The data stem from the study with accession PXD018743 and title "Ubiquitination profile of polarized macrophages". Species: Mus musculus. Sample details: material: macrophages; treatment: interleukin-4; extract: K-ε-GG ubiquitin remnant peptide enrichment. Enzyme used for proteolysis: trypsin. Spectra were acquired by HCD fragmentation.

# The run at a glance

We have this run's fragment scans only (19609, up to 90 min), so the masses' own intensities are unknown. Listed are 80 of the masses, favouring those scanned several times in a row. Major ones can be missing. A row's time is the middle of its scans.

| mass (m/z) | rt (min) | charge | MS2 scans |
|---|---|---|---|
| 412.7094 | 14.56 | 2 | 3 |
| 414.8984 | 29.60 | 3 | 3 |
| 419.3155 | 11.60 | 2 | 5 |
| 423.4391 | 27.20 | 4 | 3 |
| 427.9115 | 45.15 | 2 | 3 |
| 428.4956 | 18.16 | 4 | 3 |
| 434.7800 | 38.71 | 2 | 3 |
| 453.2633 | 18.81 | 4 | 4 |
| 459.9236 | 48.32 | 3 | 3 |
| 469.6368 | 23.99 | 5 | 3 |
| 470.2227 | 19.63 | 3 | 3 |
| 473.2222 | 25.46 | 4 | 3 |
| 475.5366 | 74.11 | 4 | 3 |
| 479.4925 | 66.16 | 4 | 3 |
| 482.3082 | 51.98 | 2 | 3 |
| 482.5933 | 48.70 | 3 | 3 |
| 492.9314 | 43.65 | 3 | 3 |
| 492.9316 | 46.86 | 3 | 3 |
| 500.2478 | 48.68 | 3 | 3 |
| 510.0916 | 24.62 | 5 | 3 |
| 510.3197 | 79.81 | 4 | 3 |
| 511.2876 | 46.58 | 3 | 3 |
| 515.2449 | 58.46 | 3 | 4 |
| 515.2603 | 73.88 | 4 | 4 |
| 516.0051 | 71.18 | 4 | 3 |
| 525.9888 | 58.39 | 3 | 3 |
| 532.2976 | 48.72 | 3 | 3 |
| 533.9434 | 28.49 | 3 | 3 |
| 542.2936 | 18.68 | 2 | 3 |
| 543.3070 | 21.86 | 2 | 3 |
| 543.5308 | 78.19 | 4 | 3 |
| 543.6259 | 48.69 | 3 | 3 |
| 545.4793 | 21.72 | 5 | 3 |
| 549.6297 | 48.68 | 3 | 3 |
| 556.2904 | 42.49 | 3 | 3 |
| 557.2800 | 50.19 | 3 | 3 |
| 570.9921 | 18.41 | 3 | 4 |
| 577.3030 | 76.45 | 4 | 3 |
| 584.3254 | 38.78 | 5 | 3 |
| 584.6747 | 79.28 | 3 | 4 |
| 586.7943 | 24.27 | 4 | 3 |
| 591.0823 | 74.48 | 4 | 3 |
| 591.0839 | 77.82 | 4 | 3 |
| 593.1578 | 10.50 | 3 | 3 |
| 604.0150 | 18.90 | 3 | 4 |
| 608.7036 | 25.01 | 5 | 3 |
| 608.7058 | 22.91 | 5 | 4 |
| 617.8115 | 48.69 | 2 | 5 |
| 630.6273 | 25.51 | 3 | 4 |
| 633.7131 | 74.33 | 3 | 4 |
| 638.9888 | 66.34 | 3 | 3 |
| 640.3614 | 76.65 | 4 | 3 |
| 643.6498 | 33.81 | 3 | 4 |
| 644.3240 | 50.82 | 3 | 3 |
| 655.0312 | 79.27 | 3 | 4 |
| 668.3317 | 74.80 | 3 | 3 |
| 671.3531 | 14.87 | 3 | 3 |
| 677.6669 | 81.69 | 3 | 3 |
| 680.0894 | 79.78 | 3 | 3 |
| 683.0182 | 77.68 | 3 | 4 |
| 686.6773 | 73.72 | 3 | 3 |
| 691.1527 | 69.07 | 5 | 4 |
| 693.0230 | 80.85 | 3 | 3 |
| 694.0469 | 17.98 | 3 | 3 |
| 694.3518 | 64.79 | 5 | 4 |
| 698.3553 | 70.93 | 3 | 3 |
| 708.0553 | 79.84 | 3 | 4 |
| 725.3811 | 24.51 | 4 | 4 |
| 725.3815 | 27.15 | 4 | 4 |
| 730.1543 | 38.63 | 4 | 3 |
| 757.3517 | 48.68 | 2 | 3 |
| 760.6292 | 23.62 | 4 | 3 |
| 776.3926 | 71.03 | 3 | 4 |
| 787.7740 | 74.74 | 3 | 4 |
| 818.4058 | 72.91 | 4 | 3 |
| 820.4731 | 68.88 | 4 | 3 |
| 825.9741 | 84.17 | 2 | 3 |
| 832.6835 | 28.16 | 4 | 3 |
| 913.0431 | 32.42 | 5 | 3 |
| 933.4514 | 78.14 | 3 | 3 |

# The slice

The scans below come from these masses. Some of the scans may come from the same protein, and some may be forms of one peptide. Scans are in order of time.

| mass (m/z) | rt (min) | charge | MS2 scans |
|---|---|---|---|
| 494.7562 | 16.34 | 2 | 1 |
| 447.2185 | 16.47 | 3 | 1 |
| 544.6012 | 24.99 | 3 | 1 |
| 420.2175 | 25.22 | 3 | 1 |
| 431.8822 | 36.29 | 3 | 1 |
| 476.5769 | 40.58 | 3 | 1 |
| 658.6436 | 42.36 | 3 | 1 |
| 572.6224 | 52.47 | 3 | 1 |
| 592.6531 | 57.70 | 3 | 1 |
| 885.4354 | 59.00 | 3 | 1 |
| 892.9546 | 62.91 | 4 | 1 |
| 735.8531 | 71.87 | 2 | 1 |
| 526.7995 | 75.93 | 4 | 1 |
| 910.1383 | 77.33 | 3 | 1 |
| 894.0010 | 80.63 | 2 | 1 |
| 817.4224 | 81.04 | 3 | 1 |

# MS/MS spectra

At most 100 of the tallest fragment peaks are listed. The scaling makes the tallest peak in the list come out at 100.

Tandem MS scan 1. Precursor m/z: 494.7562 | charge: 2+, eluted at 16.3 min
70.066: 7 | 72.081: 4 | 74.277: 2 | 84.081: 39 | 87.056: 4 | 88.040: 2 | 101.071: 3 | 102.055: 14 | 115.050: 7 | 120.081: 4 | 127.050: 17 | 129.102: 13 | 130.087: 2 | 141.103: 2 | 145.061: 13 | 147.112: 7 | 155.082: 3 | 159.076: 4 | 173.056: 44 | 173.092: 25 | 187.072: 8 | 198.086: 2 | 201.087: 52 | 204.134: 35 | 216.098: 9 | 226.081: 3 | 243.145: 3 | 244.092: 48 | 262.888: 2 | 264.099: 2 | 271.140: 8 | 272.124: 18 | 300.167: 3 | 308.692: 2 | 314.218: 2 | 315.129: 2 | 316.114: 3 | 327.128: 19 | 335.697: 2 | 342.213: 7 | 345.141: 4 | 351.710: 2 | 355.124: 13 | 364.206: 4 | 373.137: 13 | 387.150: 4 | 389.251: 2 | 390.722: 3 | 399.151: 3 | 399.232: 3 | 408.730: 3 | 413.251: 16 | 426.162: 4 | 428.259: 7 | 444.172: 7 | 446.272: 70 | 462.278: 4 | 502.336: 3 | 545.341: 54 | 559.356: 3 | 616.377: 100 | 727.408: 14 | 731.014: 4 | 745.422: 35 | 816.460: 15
Peptide call: GDAEAVK[GG]GK [very high]
Peaks accounted for:
immonium V	72.081
immonium K-NH3	84.081
immonium D	88.040
immonium E	102.055
y1-H2O	129.102
y1-NH3	130.087
a2	145.061
y1	147.112
int DA-CO	159.076
b2	173.056
int AE-CO	173.092
int DA	187.072
int AE	201.087
y2	204.134
a3	216.098
b3-H2O	226.081
b3	244.092
int AEA	272.124
int K[GG]G	300.167
y5 2+	308.692
int VK[GG]-CO	314.218
int DAE	316.114
int VK[GG]	342.213
a4	345.141
b4-H2O	355.124
y6-H2O 2+	364.206
b4	373.137
int DAEA	387.150
int VK[GG]G	399.232
y7 2+	408.730
int AVK[GG]	413.251
b5-H2O	426.162
y3-H2O	428.259
b5	444.172
y3	446.272
y4	545.341
y5	616.377
y6-H2O	727.408
y6	745.422
y7	816.460

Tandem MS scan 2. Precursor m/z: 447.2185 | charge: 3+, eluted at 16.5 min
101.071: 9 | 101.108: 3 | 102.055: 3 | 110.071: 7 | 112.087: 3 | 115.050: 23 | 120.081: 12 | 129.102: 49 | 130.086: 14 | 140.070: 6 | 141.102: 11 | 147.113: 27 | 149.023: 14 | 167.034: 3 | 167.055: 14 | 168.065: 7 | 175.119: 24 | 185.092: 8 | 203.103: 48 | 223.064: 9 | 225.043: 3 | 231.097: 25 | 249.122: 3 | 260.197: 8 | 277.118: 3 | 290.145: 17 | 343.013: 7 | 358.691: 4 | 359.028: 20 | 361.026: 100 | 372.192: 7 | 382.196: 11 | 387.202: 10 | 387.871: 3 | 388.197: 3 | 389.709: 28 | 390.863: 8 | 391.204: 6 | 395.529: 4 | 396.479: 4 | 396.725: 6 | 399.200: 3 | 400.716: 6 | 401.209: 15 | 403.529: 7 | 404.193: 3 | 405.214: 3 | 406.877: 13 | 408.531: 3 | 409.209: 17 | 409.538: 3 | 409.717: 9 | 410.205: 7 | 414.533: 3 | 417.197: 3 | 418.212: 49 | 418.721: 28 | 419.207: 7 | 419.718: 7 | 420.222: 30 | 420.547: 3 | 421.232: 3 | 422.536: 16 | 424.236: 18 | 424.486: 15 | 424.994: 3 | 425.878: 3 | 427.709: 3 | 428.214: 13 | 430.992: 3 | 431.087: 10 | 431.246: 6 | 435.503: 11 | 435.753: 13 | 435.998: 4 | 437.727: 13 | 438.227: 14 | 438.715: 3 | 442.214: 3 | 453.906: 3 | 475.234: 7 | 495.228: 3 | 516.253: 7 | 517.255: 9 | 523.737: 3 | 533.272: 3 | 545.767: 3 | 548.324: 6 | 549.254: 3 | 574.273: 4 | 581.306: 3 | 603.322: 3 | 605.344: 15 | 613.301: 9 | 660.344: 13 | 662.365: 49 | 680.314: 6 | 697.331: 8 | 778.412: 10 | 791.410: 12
Peptide call: KFEQM[Oxidation]K[GG]QDR [high]
Peaks accounted for:
immonium Q	101.071
a1	101.108
immonium E	102.055
immonium R-NH3	112.087
immonium F	120.081
y1	175.119
y2	290.145
y5-CH4SO 2+	372.192
b3-H2O	387.202
y5 2+	404.193
b3	405.214
y3	418.212
b4-NH3	516.253
y7-H2O 2+	523.737
b4	533.272
b8-H2O 2+	574.273
y4	660.344
b5	680.314

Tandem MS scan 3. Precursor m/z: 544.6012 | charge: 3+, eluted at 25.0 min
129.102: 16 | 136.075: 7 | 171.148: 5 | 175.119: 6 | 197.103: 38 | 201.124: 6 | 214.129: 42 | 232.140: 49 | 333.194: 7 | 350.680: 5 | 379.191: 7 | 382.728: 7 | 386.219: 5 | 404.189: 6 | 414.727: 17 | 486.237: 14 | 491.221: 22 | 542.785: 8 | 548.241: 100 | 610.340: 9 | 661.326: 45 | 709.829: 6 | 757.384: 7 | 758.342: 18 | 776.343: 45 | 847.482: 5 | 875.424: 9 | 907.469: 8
Peptide call: GRPGK[GG]M[Oxidation]VDLGSGDGR [very high]
Peaks accounted for:
y1	175.119
b2-NH3	197.103
b2	214.129
y2	232.140
b6 2+	379.191
y4	404.189
b8 2+	486.237
y5	491.221
b9 2+	542.785
y6	548.241
b5	610.340
y7	661.326
y13 2+	709.829
b6	757.384
y8-H2O	758.342
y9	875.424
b8-CH4SO	907.469

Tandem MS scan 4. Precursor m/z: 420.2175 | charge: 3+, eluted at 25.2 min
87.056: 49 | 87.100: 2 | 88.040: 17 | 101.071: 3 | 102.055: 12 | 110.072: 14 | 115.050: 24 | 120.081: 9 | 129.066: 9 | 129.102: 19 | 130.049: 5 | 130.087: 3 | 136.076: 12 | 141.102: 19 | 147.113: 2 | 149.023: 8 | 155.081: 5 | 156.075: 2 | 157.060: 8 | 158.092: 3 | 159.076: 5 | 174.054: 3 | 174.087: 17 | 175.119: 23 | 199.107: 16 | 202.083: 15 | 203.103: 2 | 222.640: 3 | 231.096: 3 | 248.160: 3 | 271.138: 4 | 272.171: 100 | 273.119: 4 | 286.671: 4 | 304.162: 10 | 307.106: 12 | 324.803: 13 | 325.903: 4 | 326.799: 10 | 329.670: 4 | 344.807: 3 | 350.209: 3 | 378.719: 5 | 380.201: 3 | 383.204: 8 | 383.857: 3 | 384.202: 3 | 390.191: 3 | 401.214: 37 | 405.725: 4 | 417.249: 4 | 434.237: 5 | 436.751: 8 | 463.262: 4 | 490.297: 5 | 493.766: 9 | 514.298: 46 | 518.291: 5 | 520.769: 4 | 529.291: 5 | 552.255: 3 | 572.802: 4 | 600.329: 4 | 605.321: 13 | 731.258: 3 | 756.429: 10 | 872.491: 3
Peptide call: NSATEK[GG]IEPR [very high]
Peaks accounted for:
a1	87.056
immonium E	102.055
y1-NH3	158.092
int SA	159.076
a2	174.087
y1	175.119
b2	202.083
int TE-CO	203.103
int TE	231.096
y2	272.171
b3	273.119
y5 2+	378.719
y3-H2O	383.204
y3	401.214
y6-H2O 2+	434.237
y7 2+	493.766
y4	514.298
y8-NH3 2+	520.769
y8 2+	529.291
y9 2+	572.802
y5	756.429

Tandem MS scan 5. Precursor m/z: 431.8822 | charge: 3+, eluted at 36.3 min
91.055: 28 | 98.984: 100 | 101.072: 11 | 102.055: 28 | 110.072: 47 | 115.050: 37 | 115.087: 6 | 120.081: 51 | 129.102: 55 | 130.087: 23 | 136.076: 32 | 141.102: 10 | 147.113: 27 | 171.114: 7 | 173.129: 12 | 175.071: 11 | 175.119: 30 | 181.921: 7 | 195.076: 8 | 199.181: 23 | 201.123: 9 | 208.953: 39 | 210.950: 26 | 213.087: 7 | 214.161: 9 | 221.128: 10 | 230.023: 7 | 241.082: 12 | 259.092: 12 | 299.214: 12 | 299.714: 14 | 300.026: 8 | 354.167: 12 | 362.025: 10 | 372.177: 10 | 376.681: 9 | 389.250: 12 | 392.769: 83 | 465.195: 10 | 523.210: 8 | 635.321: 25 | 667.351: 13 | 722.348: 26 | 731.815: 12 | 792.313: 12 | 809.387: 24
Peptide call: EELLSSDMK[GG]K [very high]
Peaks accounted for:
a1	102.055
y1-H2O	129.102
y1-NH3	130.087
y1	147.113
b2-H2O	241.082
b2	259.092
b3-H2O	354.167
b3	372.177
y2	389.250
y4	635.321
y5	722.348
y6	809.387

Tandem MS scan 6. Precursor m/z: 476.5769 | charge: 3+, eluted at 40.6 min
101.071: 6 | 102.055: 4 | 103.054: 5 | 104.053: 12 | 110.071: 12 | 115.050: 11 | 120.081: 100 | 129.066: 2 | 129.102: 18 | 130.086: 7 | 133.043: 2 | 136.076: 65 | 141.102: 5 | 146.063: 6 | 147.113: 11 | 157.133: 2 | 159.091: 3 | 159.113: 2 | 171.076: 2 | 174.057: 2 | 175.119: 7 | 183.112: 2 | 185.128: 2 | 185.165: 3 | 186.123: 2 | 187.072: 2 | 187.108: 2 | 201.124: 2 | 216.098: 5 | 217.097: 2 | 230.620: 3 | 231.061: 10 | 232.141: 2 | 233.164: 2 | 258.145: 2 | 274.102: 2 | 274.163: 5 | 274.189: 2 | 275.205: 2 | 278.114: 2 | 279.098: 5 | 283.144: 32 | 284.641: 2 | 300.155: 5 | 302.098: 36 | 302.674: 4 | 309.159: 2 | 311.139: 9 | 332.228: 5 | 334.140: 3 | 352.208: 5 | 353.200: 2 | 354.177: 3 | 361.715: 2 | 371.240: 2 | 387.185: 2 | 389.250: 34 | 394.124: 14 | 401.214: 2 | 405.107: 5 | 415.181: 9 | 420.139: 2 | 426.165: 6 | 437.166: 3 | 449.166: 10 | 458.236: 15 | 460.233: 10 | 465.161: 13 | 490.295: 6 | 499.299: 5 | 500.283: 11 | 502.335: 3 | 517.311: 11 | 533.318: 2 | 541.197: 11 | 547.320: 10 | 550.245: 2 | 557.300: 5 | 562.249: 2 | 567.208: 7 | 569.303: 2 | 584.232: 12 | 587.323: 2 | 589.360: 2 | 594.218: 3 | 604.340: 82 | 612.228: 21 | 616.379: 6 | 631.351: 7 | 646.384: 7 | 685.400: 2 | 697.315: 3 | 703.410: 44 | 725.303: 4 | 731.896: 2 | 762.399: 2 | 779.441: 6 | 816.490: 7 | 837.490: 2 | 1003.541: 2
Peptide call: FYDDAIVSQK[GG]K [very high]
Peaks accounted for:
immonium Q	101.071
immonium F	120.081
y1-H2O	129.102
y1-NH3	130.086
immonium Y	136.076
y1	147.113
int AI-CO	157.133
int VS-CO	159.113
int AI	185.128
int DA	187.072
int VS	187.108
int SQ	216.098
int DD	231.061
int YD	279.098
a2	283.144
int DAI	300.155
int DDA	302.098
y4 2+	302.674
b2	311.139
y5 2+	352.208
y2-H2O	371.240
y2	389.250
int YDD	394.124
int DDAI	415.181
b3	426.165
int SQK[GG]	458.236
int YDDA	465.161
y3-H2O	499.299
y3-NH3	500.283
y3	517.311
b4	541.197
int VSQK[GG]	557.300
a5	584.232
b5-H2O	594.218
y4	604.340
b5	612.228
y5-H2O	685.400
y5	703.410
y6	816.490

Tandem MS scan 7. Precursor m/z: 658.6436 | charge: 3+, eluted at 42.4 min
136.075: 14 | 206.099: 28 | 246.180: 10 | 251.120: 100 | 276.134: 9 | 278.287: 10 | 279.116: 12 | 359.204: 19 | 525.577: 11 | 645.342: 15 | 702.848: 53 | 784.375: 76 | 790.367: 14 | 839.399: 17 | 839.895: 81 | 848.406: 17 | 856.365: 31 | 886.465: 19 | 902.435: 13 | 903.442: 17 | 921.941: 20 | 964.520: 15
Peptide call: MFQYDSTHGK[GG]FNGTVK [moderate]; else MFQYDSTHGKFNGTVK[GG] [very low]
These differ only in where the modification sits.
Fragments explained for the first candidate:
immonium Y	136.075
y2	246.180
a2	251.120
int FQ	276.134
b2	279.116
y12 2+	702.848
y13 2+	784.375
y14-H2O 2+	839.399
y14-NH3 2+	839.895
y14 2+	848.406
b14-NH3 2+	856.365
y15 2+	921.941
y8	964.520

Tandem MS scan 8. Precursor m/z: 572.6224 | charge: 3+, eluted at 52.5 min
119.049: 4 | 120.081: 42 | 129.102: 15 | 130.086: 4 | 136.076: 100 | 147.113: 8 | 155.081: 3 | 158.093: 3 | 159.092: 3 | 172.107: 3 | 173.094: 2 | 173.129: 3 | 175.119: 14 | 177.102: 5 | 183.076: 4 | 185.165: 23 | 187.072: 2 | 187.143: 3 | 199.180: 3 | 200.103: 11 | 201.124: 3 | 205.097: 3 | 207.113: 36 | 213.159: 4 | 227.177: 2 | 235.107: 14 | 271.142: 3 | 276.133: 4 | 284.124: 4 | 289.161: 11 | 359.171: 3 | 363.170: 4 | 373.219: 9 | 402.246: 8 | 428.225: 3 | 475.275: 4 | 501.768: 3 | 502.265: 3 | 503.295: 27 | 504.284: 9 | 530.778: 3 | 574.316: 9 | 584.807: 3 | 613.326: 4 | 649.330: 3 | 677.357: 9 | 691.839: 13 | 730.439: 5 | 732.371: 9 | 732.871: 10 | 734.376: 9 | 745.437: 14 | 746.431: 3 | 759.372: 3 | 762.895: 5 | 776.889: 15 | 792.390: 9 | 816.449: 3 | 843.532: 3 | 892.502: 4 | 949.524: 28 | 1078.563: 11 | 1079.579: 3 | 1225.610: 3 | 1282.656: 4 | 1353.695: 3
Peptide call: YAQAGFEGFK[GG]TLNR [very high]
Peaks accounted for:
immonium F	120.081
immonium Y	136.076
y1-NH3	158.093
int AQ-CO	172.107
y1	175.119
int GF-CO	177.102
int EG	187.072
int AQ	200.103
int GF	205.097
a2	207.113
b2	235.107
int AQA	271.142
int AGF	276.133
y2	289.161
b3	363.170
y5 2+	373.219
y3	402.246
y4	503.295
y8-H2O 2+	530.778
y9 2+	613.326
y11 2+	677.357
y12-H2O 2+	732.371
y12-NH3 2+	732.871
y5	745.437
y13 2+	776.889
y6	892.502
y7	949.524
y8	1078.563
y9	1225.610
y10	1282.656
y11	1353.695

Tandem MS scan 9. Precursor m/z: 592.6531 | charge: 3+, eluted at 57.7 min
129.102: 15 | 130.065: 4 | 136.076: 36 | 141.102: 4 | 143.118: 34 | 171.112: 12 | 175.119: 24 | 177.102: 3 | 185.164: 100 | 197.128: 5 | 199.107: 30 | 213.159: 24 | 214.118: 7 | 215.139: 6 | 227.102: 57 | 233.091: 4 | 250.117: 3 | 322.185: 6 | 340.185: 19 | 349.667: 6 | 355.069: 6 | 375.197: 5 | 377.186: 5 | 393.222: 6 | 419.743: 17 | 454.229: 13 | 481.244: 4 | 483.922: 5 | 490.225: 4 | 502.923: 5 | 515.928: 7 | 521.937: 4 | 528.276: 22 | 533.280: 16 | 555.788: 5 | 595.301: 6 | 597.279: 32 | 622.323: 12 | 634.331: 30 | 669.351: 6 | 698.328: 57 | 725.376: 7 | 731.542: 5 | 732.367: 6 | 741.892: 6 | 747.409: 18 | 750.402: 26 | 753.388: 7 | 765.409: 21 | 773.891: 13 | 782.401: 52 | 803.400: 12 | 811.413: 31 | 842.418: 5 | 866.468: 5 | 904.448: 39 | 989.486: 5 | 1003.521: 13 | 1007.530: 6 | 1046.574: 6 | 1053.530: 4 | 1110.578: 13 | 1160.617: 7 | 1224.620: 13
Peptide call: VIPELNGK[GG]LTGM[Oxidation]AFR [very high]
Peaks accounted for:
y1	175.119
a2	185.164
b2	213.159
y2	322.185
int IPE	340.185
y6 2+	349.667
y3	393.222
int PELN	454.229
y13 3+	521.937
y5-CH4SO	533.280
y9 2+	555.788
y5	597.279
y6-CH4SO	634.331
y11 2+	669.351
y6	698.328
y7-CH4SO	747.409
y13-CH4SO 2+	750.402
int PELNGK[GG]	753.388
y13-NH3 2+	773.891
y13 2+	782.401
y7	811.413
y9-CH4SO	1046.574
y9	1110.578
y10-CH4SO	1160.617
y10	1224.620

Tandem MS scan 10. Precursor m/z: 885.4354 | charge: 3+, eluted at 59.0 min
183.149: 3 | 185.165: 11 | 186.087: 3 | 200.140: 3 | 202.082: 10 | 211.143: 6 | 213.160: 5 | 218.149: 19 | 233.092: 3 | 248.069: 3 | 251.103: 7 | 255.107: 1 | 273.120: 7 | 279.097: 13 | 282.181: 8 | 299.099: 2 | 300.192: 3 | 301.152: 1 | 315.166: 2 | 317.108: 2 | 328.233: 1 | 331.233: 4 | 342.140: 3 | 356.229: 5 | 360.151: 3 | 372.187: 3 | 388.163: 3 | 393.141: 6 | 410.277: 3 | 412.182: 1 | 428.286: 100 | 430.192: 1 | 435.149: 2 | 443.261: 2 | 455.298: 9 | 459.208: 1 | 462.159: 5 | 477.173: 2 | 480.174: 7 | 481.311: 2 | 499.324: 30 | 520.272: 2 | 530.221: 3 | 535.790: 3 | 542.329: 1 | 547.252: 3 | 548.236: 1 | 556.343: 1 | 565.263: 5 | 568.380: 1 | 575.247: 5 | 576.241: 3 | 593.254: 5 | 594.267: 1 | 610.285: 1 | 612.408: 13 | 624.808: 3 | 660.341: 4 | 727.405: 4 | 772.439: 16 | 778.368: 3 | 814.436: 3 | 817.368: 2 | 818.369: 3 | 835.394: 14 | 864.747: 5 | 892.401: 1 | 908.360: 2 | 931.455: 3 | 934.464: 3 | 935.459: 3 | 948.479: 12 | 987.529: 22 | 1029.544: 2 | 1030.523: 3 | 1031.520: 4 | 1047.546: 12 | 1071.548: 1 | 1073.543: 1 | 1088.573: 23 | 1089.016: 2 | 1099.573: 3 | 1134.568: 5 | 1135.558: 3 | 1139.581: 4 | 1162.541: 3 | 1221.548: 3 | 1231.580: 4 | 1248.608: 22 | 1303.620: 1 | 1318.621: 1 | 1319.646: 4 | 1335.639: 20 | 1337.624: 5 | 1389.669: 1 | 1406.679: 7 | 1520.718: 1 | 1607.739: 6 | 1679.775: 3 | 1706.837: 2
Peptide call: YDNSLK[GG]IVSNASC[Carbamidomethyl]TTNC[Carbamidomethyl]LAPLAK [very high]
Peaks accounted for:
int PL-CO	183.149
int IV-CO	185.165
int NA	186.087
y2-H2O	200.140
int NS	202.082
int PL	211.143
int IV	213.160
y2	218.149
int SC[Carbamidomethyl]	248.069
a2	251.103
int SNA-H2O	255.107
int SNA	273.120
b2	279.097
int LAP	282.181
int DNS-H2O	299.099
int IVS	300.192
int VSN	301.152
int NSL	315.166
int DNS	317.108
int LK[GG]-CO	328.233
y3	331.233
int LK[GG]	356.229
int SNAS	360.151
int VSNA	372.187
int NC[Carbamidomethyl]L	388.163
b3	393.141
y4-H2O	410.277
y4	428.286
int DNSL	430.192
int SLK[GG]	443.261
int K[GG]IV	455.298
b4-H2O	462.159
int C[Carbamidomethyl]TTN	477.173
b4	480.174
y5	499.324
y10-H2O 2+	535.790
int K[GG]IVS	542.329
int SLK[GG]I	556.343
a5	565.263
int LK[GG]IV	568.380
b5-H2O	575.247
b5	593.254
y6	612.408
b10 2+	624.808
b11 2+	660.341
y7	772.439
b6-H2O	817.368
b6-NH3	818.369
b6	835.394
b7-NH3	931.455
b7	948.479
y9	987.529
b8-H2O	1029.544
b8-NH3	1030.523
y18 2+	1031.520
b8	1047.546
y10-NH3	1071.548
y10	1088.573
b9	1134.568
b20 2+	1162.541
b10-NH3	1231.580
b10	1248.608
y12-NH3	1318.621
b11	1319.646
y12	1335.639
b12-NH3	1389.669
b12	1406.679
y14	1520.718
y15	1607.739
y16	1706.837

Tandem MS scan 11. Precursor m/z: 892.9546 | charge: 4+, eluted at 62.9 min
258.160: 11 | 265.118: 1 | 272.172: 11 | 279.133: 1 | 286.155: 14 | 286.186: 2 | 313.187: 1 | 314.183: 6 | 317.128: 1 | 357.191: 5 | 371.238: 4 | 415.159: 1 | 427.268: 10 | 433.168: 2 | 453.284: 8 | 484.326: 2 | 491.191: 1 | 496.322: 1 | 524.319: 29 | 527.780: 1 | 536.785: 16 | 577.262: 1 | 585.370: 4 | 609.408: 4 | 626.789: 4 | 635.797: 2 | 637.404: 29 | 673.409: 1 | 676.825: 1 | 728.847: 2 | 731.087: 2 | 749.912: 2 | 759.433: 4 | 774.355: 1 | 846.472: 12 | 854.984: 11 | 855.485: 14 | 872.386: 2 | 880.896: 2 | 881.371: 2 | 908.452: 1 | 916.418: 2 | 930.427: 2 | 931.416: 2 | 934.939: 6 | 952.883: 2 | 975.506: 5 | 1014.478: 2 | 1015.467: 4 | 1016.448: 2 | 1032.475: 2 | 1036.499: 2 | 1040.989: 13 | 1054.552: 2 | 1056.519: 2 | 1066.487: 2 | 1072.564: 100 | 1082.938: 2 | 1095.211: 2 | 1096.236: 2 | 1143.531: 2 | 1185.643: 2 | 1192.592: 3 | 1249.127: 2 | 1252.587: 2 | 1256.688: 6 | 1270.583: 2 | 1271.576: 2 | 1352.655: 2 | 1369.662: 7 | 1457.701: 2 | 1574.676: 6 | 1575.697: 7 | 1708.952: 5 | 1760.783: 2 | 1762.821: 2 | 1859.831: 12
Peptide call: VWAYDVHGSGPTVSSC[Carbamidomethyl]GVPIK[GG]AIPESSSTLVPR isolated at M+1 [very high]
Peaks accounted for:
a2	258.160
y2	272.172
b2	286.155
int K[GG]A-CO	286.186
int K[GG]A	314.183
int C[Carbamidomethyl]GV	317.128
b3	357.191
y3	371.238
int IK[GG]A	427.268
int PIK[GG]	453.284
y4	484.326
int PIK[GG]A	524.319
y10-H2O 2+	527.780
y10 2+	536.785
y5	585.370
b12-H2O 2+	626.789
b12 2+	635.797
int PIK[GG]AI	637.404
b14 2+	728.847
y13 2+	749.912
y7	759.433
y8	846.472
y15 2+	854.984
y15 2+ 13C	855.485
b17 2+	880.896
b18 2+	930.427
y9	975.506
b9	1015.467
y10-H2O	1054.552
y10	1072.564
y11	1185.643
b12-H2O	1252.587
y12	1256.688
b12	1270.583
b12 13C	1271.576
b25-H2O 2+	1352.655
b13	1369.662
y15	1708.952
b17	1760.783
b18	1859.831

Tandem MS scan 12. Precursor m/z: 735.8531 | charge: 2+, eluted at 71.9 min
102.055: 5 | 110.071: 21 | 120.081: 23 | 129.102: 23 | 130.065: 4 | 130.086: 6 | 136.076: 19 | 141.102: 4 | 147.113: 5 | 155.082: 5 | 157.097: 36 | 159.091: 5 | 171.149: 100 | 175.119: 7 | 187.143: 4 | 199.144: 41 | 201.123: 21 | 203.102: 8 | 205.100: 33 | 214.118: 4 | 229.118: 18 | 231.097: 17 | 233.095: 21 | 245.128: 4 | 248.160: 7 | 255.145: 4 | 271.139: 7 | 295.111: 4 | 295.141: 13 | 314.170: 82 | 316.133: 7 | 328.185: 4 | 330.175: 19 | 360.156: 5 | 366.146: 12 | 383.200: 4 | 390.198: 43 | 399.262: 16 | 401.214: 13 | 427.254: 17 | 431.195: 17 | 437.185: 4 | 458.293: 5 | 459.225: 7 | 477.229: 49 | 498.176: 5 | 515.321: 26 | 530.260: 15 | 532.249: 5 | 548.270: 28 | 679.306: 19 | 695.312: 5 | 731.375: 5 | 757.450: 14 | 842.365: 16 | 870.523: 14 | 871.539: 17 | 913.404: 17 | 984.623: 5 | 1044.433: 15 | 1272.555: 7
Peptide call: VVDLMAYMASK[GG]E [very high]
Peaks accounted for:
immonium E	102.055
immonium Y	136.076
a2	171.149
b2	199.144
int DL-CO	201.123
int DL	229.118
int YM	295.111
b3	314.170
int VDL	328.185
int SK[GG]	330.175
int DLM	360.156
int MAY	366.146
int ASK[GG]-H2O	383.200
y2	390.198
a4	399.262
int ASK[GG]	401.214
b4	427.254
int DLMA	431.195
int AYMA	437.185
int VDLM	459.225
y3	477.229
y4-H2O	530.260
y4	548.270
y5	679.306
y6	842.365
y7	913.404
y10	1272.555

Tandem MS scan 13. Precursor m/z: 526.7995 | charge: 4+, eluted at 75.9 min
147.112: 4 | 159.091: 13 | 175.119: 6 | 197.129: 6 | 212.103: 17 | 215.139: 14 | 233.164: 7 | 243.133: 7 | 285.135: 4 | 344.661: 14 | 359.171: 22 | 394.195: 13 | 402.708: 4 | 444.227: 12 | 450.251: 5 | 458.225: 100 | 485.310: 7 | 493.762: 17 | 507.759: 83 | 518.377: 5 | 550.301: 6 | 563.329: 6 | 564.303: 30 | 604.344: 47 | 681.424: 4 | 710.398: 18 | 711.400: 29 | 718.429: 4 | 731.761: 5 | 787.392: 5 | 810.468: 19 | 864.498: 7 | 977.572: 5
Peptide call: HLANHDVQVILFLPNFVK [very high]
Peaks accounted for:
y1	147.112
y3 2+	197.129
int PN	212.103
b6 2+	344.661
int PNF	359.171
b7 2+	394.195
b8 2+	458.225
b9 2+	507.759
b10 2+	564.303
y5	604.344
b7	787.392
y7	864.498
y8	977.572

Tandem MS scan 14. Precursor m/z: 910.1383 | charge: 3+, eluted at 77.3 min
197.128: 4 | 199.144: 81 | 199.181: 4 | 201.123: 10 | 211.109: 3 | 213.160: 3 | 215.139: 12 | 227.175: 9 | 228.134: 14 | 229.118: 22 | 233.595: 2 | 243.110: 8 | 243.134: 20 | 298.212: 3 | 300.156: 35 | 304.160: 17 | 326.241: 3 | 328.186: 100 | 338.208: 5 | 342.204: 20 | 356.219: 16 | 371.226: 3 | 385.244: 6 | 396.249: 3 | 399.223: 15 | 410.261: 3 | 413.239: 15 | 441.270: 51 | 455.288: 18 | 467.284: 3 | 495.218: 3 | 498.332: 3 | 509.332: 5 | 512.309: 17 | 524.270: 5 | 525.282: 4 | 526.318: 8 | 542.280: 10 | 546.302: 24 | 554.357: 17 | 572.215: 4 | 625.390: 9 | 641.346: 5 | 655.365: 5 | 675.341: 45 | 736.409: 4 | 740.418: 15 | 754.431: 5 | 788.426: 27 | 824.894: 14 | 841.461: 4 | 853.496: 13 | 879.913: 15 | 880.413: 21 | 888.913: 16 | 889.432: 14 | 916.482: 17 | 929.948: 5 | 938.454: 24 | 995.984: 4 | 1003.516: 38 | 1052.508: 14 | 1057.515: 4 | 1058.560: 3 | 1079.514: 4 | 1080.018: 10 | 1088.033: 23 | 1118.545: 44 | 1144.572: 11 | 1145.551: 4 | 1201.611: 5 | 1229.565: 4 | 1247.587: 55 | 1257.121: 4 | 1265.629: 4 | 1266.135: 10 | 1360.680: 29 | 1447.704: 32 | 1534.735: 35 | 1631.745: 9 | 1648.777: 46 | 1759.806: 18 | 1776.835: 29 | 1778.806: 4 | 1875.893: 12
Peptide call: VVELLADIVQNSSLEDSQIEK[GG]ER [very high]
Peaks accounted for:
b2	199.144
int LL-CO	199.181
int SL	201.123
int VE-H2O	211.109
int IV	213.160
int EL-CO	215.139
int LL	227.175
int VQ	228.134
int VE	229.118
int QN	243.110
int EL	243.134
int LLA	298.212
int LAD	300.156
y2	304.160
b3	328.186
int ELL-H2O	338.208
int VEL	342.204
int ELL	356.219
int ADIV	399.223
int LLAD	413.239
b4	441.270
int VELL	455.288
y3	546.302
b5	554.357
b6	625.390
y4	675.341
b7	740.418
y5	788.426
y13 2+	824.894
b8	853.496
y14-H2O 2+	879.913
y14-NH3 2+	880.413
y14 2+	888.913
y6	916.482
y15-NH3 2+	929.948
y15 2+	938.454
y7	1003.516
y17 2+	1052.508
y18-NH3 2+	1079.514
y18 2+	1088.033
y8	1118.545
y19 2+	1144.572
y9-H2O	1229.565
y9	1247.587
y21-NH3 2+	1257.121
y21 2+	1265.629
y21 2+ 13C	1266.135
y10	1360.680
y11	1447.704
y12	1534.735
y13-NH3	1631.745
y13	1648.777
y14-NH3	1759.806
y14	1776.835
y15	1875.893

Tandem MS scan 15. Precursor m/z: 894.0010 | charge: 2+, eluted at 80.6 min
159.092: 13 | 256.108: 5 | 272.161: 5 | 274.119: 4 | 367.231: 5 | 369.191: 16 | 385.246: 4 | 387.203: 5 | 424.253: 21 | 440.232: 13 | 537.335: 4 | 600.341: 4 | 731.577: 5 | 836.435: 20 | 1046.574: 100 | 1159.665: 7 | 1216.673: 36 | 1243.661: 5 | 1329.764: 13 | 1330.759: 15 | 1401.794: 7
Peptide call: WSLALGLPLPLGEHAGR [very high]
Peaks accounted for:
immonium W	159.092
b2-H2O	256.108
int SLA	272.161
b2	274.119
b3-H2O	369.191
int SLAL	385.246
b3	387.203
y4	440.232
y8	836.435
y10	1046.574
y11	1159.665
y12	1216.673
y13	1329.764
y13 13C	1330.759

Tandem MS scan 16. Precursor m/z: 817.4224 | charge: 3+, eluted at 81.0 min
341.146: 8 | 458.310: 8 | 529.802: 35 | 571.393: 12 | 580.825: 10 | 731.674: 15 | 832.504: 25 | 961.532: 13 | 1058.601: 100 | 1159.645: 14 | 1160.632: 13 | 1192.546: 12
Peptide call: GVLK[GG]DYTGEDVTPENFLAVLR [high]
Peaks accounted for:
int PEN	341.146
y4	458.310
y9 2+	529.802
y5	571.393
y7	832.504
y9	1058.601
y10	1159.645
b10	1192.546

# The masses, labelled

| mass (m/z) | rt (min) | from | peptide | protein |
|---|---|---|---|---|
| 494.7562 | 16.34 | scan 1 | GDAEAVK[GG]GK | Lgmn |
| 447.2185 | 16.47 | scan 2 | KFEQM[Oxidation]K[GG]QDR | Pabpc1 |
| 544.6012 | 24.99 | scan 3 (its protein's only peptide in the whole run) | GRPGK[GG]M[Oxidation]VDLGSGDGR | Antkmt (rests on one peptide) |
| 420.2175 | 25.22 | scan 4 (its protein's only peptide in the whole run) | NSATEK[GG]IEPR | Cog4 (rests on one peptide) |
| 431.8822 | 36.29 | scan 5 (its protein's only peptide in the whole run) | EELLSSDMK[GG]K | Riox2 (rests on one peptide) |
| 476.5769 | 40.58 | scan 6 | FYDDAIVSQK[GG]K | Snrnp200 |
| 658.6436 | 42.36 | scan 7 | MFQYDSTHGK[GG]FNGTVK (site uncertain) | Gapdh |
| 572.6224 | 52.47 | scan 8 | YAQAGFEGFK[GG]TLNR | Snrnp200 |
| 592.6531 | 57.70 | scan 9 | VIPELNGK[GG]LTGM[Oxidation]AFR | Gapdh |
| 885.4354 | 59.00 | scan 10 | YDNSLK[GG]IVSNASC[Carbamidomethyl]TTNC[Carbamidomethyl]LAPLAK | Gapdh |
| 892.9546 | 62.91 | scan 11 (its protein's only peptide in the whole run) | VWAYDVHGSGPTVSSC[Carbamidomethyl]GVPIK[GG]AIPESSSTLVPR isolated at M+1 | Antkmt (rests on one peptide) |
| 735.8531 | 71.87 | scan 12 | VVDLMAYMASK[GG]E | Gapdh |
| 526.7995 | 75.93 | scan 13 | HLANHDVQVILFLPNFVK | Edc3 |
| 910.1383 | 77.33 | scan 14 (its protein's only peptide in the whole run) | VVELLADIVQNSSLEDSQIEK[GG]ER | Uqcrc1 (rests on one peptide) |
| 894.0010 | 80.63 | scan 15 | WSLALGLPLPLGEHAGR | Edc3 |
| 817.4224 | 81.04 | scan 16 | GVLK[GG]DYTGEDVTPENFLAVLR | Lgmn |

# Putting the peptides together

- Scans 1 and 16: 2 peptides of Legumain (Lgmn, O89017). These scans cover residues 100-129 of its 435 residues.
- Scans 3 and 11: 2 peptides of Adenine nucleotide translocase lysine N-methyltransferase (Antkmt, Q501J2). These scans cover residues 74-88 and 194-226 of its 229 residues.
- Scans 6 and 8: 2 peptides of U5 small nuclear ribonucleoprotein 200 kDa helicase (Snrnp200, Q6P4T2). These scans cover residues 275-285 and 470-483 of its 2136 residues.
- Scans 7, 9, 10 and 12: 4 peptides of Glyceraldehyde-3-phosphate dehydrogenase (Gapdh, P16858). These scans cover residues 44-59, 138-160, 218-232 and 322-333 of its 333 residues.
- Scans 13 and 15: 2 peptides of Enhancer of mRNA-decapping protein 3 (Edc3, Q8K2D3). These scans cover residues 356-373 and 457-473 of its 508 residues.